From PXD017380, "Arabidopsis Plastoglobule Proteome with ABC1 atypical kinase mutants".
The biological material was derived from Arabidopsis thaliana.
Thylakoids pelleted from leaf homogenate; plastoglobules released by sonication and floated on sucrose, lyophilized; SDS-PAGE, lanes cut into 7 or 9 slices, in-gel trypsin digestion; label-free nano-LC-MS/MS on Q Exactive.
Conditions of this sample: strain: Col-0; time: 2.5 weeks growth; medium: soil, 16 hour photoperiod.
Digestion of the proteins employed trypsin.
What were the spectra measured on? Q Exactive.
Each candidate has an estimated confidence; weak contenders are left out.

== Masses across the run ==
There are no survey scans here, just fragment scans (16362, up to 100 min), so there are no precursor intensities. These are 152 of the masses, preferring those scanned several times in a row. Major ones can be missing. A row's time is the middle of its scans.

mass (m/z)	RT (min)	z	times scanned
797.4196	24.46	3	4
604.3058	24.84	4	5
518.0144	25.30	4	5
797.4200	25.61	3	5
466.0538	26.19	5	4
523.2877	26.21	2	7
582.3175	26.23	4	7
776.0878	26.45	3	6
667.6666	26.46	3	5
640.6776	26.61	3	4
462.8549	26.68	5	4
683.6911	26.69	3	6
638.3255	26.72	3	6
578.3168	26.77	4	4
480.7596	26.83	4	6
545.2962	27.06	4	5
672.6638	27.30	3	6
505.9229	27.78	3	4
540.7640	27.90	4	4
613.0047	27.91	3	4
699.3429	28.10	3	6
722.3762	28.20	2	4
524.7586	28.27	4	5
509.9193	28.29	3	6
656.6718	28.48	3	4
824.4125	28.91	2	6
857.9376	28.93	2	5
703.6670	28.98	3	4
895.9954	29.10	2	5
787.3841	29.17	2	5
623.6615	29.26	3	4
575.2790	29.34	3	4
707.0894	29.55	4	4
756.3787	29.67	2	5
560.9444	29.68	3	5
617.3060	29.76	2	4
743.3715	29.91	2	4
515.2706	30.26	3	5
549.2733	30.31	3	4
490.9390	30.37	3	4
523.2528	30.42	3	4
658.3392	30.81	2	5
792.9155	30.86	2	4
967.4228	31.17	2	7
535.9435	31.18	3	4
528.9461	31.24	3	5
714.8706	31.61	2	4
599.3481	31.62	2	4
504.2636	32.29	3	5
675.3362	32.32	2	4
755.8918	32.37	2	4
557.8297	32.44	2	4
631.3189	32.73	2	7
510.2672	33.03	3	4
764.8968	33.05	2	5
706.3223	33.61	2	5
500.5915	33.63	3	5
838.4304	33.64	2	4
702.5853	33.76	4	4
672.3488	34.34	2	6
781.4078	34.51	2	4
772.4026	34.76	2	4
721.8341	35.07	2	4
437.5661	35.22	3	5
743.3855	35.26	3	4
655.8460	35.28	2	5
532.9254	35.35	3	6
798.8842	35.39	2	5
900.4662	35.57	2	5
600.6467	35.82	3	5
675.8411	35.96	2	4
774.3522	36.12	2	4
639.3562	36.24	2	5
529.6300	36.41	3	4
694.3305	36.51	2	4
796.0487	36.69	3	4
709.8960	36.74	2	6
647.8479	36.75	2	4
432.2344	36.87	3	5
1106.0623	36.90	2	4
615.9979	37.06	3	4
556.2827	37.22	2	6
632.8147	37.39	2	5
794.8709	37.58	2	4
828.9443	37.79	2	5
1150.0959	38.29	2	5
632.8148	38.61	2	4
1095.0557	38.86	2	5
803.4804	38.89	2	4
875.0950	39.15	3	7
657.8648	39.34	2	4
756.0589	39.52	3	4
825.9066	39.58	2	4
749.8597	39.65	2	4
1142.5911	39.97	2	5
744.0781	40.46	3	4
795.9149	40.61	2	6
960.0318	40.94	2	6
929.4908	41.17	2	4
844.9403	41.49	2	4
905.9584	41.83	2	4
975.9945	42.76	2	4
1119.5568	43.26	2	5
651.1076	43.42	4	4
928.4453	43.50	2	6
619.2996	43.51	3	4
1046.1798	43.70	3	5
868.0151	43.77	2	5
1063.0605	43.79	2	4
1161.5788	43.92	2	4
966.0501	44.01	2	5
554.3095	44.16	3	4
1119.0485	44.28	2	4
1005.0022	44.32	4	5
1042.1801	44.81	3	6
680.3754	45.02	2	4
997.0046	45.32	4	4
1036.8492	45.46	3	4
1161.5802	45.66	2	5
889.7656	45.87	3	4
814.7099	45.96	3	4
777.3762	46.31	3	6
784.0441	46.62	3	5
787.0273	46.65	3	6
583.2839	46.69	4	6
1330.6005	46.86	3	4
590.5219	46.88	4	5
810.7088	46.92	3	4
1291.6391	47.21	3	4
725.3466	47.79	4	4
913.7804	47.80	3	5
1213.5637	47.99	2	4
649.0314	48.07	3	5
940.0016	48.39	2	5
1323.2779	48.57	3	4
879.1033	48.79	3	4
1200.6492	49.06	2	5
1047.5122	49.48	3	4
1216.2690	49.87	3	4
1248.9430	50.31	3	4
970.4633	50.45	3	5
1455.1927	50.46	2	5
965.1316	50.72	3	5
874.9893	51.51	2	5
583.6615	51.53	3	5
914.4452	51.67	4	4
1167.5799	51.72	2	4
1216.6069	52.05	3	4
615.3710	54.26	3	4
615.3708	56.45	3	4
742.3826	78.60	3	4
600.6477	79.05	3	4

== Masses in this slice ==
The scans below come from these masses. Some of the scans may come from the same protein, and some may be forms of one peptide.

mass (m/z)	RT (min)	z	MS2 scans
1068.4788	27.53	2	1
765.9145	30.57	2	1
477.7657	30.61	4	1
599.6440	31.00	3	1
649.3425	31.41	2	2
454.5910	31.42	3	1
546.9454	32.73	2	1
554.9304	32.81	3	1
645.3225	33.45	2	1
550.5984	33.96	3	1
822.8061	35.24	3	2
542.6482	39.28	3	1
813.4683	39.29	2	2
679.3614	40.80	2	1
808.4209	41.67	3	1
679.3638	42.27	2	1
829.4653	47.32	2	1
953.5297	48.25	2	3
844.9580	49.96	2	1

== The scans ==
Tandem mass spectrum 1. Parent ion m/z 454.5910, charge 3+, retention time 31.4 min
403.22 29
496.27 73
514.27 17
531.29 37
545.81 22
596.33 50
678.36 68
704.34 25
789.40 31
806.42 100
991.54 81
Peptide: GLTVK[+57.0215]QFQDLR (90%)
Protein: Large ribosomal subunit protein uL10c (RPL10, Q9FY50)
Assigned peaks: 496.27 y7²⁺; 514.27 y4-NH3; 531.29 y4; 545.81 y8²⁺; 596.33 y9²⁺; 678.36 y5; 789.40 y6-NH3; 806.42 y6; 991.54 y7

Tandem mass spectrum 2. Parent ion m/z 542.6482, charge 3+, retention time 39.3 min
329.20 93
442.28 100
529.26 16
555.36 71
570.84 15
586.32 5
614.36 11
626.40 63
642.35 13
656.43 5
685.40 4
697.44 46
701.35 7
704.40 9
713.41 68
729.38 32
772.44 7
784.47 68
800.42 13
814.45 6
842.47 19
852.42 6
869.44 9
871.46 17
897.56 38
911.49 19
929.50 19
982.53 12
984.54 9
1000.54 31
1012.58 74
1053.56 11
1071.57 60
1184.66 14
Peptide: SLGLDKDLSAALLGPR (99%)
Protein: Peroxiredoxin-2F, mitochondrial (PRXIIF, Q9M7T0)
Assigned peaks: 329.20 y3; 442.28 y4; 555.36 y5; 570.84 y11²⁺; 614.36 b6; 626.40 y6; 697.44 y7; 704.40 y14-H2O²⁺; 713.41 y14²⁺; 729.38 b7; 784.47 y8; 842.47 b8; 897.56 y9; 911.49 b9-H2O; 929.50 b9; 982.53 b10-H2O; 1000.54 b10; 1012.58 y10; 1053.56 b11-H2O; 1071.57 b11; 1184.66 b12

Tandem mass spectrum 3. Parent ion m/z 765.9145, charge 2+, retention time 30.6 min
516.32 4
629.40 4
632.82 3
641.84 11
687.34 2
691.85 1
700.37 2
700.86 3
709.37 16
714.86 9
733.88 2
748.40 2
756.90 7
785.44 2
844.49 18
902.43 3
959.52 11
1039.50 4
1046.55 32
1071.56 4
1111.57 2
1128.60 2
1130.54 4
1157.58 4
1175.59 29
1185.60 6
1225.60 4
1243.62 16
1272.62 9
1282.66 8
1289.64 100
Peptide: LKNESDSQLLDIR (99%)
Protein: Rhodanese-like domain-containing protein 4A, chloroplastic (STR4A, Q56XR7)
Assigned peaks: 516.32 y4; 629.40 y5; 687.34 b6; 700.37 y12-H2O²⁺; 700.86 y12-NH3²⁺; 709.37 y12²⁺; 756.90 prec-H2O²⁺; 844.49 y7; 902.43 b8; 959.52 y8; 1046.55 y9; 1111.57 b10-NH3; 1128.60 b10; 1157.58 y10-H2O; 1175.59 y10; 1225.60 b11-H2O; 1243.62 b11; 1272.62 y11-NH3; 1289.64 y11

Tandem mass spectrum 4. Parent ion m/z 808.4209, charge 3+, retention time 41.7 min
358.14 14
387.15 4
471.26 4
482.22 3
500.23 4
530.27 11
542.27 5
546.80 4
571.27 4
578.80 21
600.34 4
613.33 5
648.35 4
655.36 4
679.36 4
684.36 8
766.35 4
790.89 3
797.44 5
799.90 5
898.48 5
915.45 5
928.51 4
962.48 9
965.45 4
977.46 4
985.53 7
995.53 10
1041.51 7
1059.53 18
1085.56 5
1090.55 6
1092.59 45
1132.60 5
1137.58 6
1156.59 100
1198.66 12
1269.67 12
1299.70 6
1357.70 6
Peptide: NGWLAIQEELLPPPVHM[+15.9949]YTAK (90%)
Protein: Rhodanese-like domain-containing protein 4A, chloroplastic (STR4A, Q56XR7)
Assigned peaks: 387.15 QEE internal; 530.27 y9²⁺; 542.27 b5; 546.80 y10-CH4SO²⁺; 578.80 y10²⁺; 655.36 b6; 766.35 y6; 898.48 y8-CH4SO; 962.48 y8; 995.53 y9-CH4SO; 1041.51 b9; 1059.53 y9; 1092.59 y10-CH4SO; 1137.58 b10-NH3; 1156.59 y10; 1269.67 y11

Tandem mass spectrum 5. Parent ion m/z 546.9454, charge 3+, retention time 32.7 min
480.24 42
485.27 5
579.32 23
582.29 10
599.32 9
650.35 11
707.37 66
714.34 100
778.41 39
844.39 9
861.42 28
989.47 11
Peptide: KLENNDFAGAVFEGK (99%)
Protein: Large ribosomal subunit protein uL10c (RPL10, Q9FY50)
Assigned peaks: 485.27 b4; 579.32 y5; 582.29 b5-NH3; 599.32 b5; 650.35 y6; 707.37 y7; 714.34 b6; 778.41 y8; 844.39 b7-NH3; 861.42 b7; 989.47 b9

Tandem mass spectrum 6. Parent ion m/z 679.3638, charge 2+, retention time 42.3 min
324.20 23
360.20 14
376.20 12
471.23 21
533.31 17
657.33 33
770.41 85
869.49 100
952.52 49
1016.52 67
Peptide: EVIM[+15.9949]VLM[+31.9898]AYIK (40%)
Protein: Large ribosomal subunit protein uL10c (RPL10, Q9FY50), if the peptide is right
Assigned peaks: 360.20 VIM[+15.9949] internal; 471.23 b4-H2O; 657.33 y5; 770.41 y6; 869.49 y7; 952.52 y8-CH4SO; 1016.52 y8

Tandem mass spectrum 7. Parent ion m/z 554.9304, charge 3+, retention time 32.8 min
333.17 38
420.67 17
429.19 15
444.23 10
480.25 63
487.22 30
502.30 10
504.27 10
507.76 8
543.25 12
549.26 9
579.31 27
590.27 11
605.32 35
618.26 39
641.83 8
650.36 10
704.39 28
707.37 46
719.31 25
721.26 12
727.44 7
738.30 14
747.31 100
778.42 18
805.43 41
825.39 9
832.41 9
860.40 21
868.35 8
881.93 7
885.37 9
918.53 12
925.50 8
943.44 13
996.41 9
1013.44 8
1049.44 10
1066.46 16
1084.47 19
Relative to scan 5, the neutral mass is about 23.96 Da heavier. Shared peaks include scan 5's y5, y6, y7 and y8. Moved by the same mass: that scan's b6 to 738.30, b7 to 885.37, b9 to 1013.44.
Peptide: KLENNDFAGAVFEGK with an aluminium ion in place of three protons (+23.958 Da); the site is not settled (90%)
Protein: Large ribosomal subunit protein uL10c (RPL10, Q9FY50)
Assigned peaks: 333.17 y3; 480.25 y4; 579.31 y5; 650.36 y6; 707.37 y7; 721.26 b6-NH3; 738.30 b6; 778.42 y8; 868.35 b7-NH3; 885.37 b7; 996.41 b9-NH3; 1013.44 b9; 1066.46 b10-H2O; 1084.47 b10

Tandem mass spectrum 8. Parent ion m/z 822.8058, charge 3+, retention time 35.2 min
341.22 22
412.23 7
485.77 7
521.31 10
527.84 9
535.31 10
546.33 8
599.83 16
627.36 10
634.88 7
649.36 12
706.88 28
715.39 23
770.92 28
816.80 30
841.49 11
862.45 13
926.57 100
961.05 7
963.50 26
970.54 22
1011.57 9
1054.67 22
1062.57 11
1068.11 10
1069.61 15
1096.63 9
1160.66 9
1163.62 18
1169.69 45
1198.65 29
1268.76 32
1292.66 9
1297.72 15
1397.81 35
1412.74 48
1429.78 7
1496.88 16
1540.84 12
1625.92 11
Peptide: no reliable match

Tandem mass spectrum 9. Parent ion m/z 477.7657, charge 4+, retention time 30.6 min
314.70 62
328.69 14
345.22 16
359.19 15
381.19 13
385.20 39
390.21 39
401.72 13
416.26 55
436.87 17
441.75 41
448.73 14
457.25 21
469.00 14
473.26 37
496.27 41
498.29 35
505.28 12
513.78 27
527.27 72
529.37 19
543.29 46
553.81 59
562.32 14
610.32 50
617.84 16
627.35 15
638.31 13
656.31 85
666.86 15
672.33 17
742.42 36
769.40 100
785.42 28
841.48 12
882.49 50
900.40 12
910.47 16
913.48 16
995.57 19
Peptide: RKEELEQLLLEHQSR (99%)
Protein: At4g33625 (At4g33625, Q8GXK1)
Assigned peaks: 328.69 b5²⁺; 385.20 y6²⁺; 390.21 y3; 441.75 y7²⁺; 448.73 b7-NH3²⁺; 457.25 b7²⁺; 473.26 prec-H2O⁴⁺; 498.29 y8²⁺; 505.28 b8-NH3²⁺; 513.78 b8²⁺; 527.27 y4; 543.29 b4; 553.81 y9-NH3²⁺; 562.32 y9²⁺; 617.84 y10-H2O²⁺; 638.31 y5-H2O; 656.31 y5; 769.40 y6; 785.42 b6; 882.49 y7; 913.48 b7; 995.57 y8

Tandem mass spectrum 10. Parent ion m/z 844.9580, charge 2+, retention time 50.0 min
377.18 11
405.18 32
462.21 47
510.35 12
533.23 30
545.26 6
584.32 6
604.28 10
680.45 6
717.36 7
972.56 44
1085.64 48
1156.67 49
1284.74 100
Peptide: [+27.9949]-YGGVGAAIEYAVLHLK (40%)
Protein: Beta carbonic anhydrase 1, chloroplastic (BCA1, P27140), if the peptide is right
Assigned peaks: 377.18 a4; 405.18 b4; 462.21 b5; 510.35 y4; 533.23 b6; 604.28 b7; 680.45 y6; 717.36 b8; 972.56 y8; 1085.64 y9; 1156.67 y10; 1284.74 y12

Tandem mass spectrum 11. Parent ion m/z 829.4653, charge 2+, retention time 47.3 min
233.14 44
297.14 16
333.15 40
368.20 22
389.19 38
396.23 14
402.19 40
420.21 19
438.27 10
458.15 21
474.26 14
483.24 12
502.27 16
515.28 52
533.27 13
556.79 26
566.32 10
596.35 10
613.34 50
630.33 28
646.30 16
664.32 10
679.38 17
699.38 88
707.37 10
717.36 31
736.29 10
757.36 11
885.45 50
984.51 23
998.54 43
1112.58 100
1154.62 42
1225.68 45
Peptide: M[+15.9949]LGALQSPAINLVTTL (99%)
Protein: Large ribosomal subunit protein uL10c (RPL10, Q9FY50)
Assigned peaks: 389.19 b4; 438.27 b5-CH4SO; 502.27 b5; 630.33 b6; 717.36 b7; 885.45 b9; 998.54 b10; 1112.58 b11; 1225.68 b12

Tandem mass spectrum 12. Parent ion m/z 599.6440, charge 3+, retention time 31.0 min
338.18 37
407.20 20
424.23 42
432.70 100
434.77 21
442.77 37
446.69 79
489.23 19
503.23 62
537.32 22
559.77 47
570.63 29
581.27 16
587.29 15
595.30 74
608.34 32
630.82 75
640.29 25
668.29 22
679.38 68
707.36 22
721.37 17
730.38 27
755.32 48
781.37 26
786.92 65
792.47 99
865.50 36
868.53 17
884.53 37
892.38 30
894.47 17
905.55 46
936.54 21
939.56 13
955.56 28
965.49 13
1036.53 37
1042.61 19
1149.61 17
Peptide: SHLENC[+71.0371]HLLAAINYK (90%)
Protein: Large ribosomal subunit protein uL10c (RPL10, Q9FY50)
Assigned peaks: 407.20 y3-NH3; 446.69 b7²⁺; 503.23 b8²⁺; 559.77 b9²⁺; 570.63 y14³⁺; 581.27 b5; 595.30 b10²⁺; 608.34 y5; 630.82 b11²⁺; 679.38 y6; 721.37 y12-H2O²⁺; 730.38 y12²⁺; 755.32 b6; 786.92 y13²⁺; 792.47 y7; 892.38 b7; 905.55 y8; 1042.61 y9

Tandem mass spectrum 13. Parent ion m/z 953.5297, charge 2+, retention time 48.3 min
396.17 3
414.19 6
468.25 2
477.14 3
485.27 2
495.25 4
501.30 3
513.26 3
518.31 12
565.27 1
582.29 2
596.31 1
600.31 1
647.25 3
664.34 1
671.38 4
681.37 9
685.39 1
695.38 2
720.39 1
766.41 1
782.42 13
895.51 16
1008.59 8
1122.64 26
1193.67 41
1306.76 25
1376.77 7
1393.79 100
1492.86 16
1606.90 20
Peptide: EAVNVSLANLLTYPFVR (99%)
Protein: Beta carbonic anhydrase 1, chloroplastic (BCA1, P27140) (or a close relative)
Assigned peaks: 495.25 b5-H2O; 513.26 b5; 518.31 y4; 582.29 b6-H2O; 600.31 b6; 664.34 y5-NH3; 681.37 y5; 695.38 b7-H2O; 766.41 b8-H2O; 782.42 y6; 895.51 y7; 1008.59 y8; 1122.64 y9; 1193.67 y10; 1306.76 y11; 1376.77 y12-NH3; 1393.79 y12; 1492.86 y13; 1606.90 y14

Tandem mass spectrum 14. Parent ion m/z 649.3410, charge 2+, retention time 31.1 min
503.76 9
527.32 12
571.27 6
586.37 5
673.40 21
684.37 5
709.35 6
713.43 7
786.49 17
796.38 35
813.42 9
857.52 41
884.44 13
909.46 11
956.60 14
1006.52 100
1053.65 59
Peptide: YKPISAMNAFR (90%)
Protein: Rhodanese-like domain-containing protein 4A, chloroplastic (STR4A, Q56XR7)
Assigned peaks: 503.76 y9²⁺; 709.35 y6; 796.38 y7; 909.46 y8; 1006.52 y9
Apparently also in the isolation window: DKPVALSIVQAR, 2+, precursor 648.89. Ions: 586.37 y5; 673.40 y6; 786.49 y7; 857.52 y8; 956.60 y9; 1053.65 y10

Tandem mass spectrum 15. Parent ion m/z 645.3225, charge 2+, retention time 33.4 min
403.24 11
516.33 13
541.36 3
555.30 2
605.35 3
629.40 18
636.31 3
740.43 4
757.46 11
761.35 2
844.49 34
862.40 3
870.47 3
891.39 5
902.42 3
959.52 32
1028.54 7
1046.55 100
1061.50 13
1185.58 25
Relative to scan 3, the neutral mass is about 241.18 Da lighter. Shared peaks include that scan's y5, y7, y8 and y9.
Peptide: NESDSQLLDIR (99%)
Protein: Rhodanese-like domain-containing protein 4A, chloroplastic (STR4A, Q56XR7)
Assigned peaks: 629.40 y5; 636.31 prec-H2O²⁺; 740.43 y6-NH3; 757.46 y6; 844.49 y7; 959.52 y8; 1028.54 y9-H2O; 1046.55 y9

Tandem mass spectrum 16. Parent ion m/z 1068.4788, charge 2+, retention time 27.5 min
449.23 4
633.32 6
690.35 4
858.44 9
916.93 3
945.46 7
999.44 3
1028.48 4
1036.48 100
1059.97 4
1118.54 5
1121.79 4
Peptide: [+42.0106]-M[+15.9949]DRTEEIEESPAGPSSGSAK (90%)
Protein: At4g33625 (At4g33625, Q8GXK1)
Assigned peaks: 449.23 y5; 633.32 y7; 690.35 y8; 858.44 y10; 945.46 y11; 1036.48 prec-CH4SO²⁺; 1059.97 prec-NH3²⁺

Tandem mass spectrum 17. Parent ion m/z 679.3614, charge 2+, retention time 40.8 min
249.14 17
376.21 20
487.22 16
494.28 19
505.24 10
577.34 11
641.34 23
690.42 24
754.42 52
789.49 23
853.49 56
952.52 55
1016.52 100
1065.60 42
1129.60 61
Peptide: EVIM[+31.9898]VLM[+15.9949]AYIK (90%)
Protein: Large ribosomal subunit protein uL10c (RPL10, Q9FY50)
Assigned peaks: 487.22 b4-H2O; 505.24 b4; 577.34 y5-CH4SO; 641.34 y5; 690.42 y6-CH4SO; 754.42 y6; 789.49 y7-CH4SO; 853.49 y7; 952.52 y8-CH4SO; 1016.52 y8; 1065.60 y9-CH4SO; 1129.60 y9

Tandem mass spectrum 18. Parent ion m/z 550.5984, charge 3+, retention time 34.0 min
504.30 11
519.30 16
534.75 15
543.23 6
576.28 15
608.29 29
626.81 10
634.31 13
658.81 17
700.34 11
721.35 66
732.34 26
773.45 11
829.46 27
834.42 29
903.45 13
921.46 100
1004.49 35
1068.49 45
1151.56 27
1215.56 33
Peptide: SVFTFM[+15.9949]SLSDDEKK (99%)
Protein: Uncharacterized protein F13K9.23 (F13K9.23, Q9C7E0)
Assigned peaks: 534.75 y9²⁺; 543.23 FTFM[+15.9949] internal; 576.28 y10-CH4SO²⁺; 608.29 y10²⁺; 626.81 y11-CH4SO²⁺; 634.31 y5; 658.81 y11²⁺; 700.34 y12-CH4SO²⁺; 721.35 y6; 732.34 y12²⁺; 834.42 y7; 903.45 y8-H2O; 921.46 y8; 1004.49 y9-CH4SO; 1068.49 y9; 1151.56 y10-CH4SO; 1215.56 y10

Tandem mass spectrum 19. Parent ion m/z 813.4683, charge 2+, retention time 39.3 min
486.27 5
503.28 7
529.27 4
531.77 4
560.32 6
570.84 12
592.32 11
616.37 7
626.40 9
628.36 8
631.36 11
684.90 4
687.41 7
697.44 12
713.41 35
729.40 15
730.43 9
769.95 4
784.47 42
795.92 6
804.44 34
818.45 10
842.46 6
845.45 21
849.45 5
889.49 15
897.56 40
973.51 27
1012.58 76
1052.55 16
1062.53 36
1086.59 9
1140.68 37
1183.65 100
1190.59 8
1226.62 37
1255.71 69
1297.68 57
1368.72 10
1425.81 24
Same neutral mass as scan 2, at another charge and at about the same time. Shared peaks include scan 2's b8, y6, y7, y8, y9, y10, y11²⁺ and y14²⁺.
Peptide: SLGLDKDLSAALLGPR (99%)
Protein: Peroxiredoxin-2F, mitochondrial (PRXIIF, Q9M7T0)
Assigned peaks: 570.84 y11²⁺; 626.40 y6; 628.36 y12²⁺; 684.90 y13²⁺; 697.44 y7; 713.41 y14²⁺; 769.95 y15²⁺; 784.47 y8; 842.46 b8; 897.56 y9; 1012.58 y10; 1140.68 y11; 1255.71 y12; 1425.81 y14

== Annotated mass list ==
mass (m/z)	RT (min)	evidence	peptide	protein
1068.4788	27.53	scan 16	[+42.0106]-M[+15.9949]DRTEEIEESPAGPSSGSAK	At4g33625 (Q8GXK1)
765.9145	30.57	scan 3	LKNESDSQLLDIR	STR4A
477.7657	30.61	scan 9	RKEELEQLLLEHQSR	At4g33625 (Q8GXK1)
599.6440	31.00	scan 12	SHLENC[+71.0371]HLLAAINYK	RPL10
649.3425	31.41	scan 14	YKPISAMNAFR	STR4A
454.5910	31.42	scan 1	GLTVK[+57.0215]QFQDLR	RPL10
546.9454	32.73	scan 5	KLENNDFAGAVFEGK	RPL10
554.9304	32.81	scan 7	KLENNDFAGAVFEGK with an aluminium ion in place of three protons (+23.958 Da) (unlocalised)	RPL10
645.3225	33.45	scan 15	NESDSQLLDIR	STR4A
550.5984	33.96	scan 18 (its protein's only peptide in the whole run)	SVFTFM[+15.9949]SLSDDEKK	F13K9.23 (rests on one peptide)
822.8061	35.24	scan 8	unlabelled	-
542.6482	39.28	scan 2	SLGLDKDLSAALLGPR	PRXIIF
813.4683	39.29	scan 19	SLGLDKDLSAALLGPR	PRXIIF
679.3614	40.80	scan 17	EVIM[+31.9898]VLM[+15.9949]AYIK	RPL10
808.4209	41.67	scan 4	NGWLAIQEELLPPPVHM[+15.9949]YTAK	STR4A
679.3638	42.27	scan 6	EVIM[+15.9949]VLM[+31.9898]AYIK (only a guess)	RPL10, if the peptide is right
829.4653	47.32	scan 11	M[+15.9949]LGALQSPAINLVTTL	RPL10
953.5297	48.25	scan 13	EAVNVSLANLLTYPFVR	BCA1 (or a close relative)
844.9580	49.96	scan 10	[+27.9949]-YGGVGAAIEYAVLHLK (only a guess)	BCA1, if the peptide is right

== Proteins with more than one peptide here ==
- Scans 1, 5, 7, 11, 12 and 17: 5 peptides of Large ribosomal subunit protein uL10c (RPL10, Q9FY50). These scans cover residues 57-82, 144-158, 181-196 and 202-212 of its 220 residues. Scan 6 may belong here too.
- Scans 3, 4, 14 and 15: 4 peptides of Rhodanese-like domain-containing protein 4A, chloroplastic (STR4A, Q56XR7). These scans cover residues 118-128, 130-142 and 227-247 of its 264 residues.
- Scans 9 and 16: 2 peptides of At4g33625 (At4g33625, Q8GXK1). These scans cover residues 1-20 and 182-196 of its 200 residues.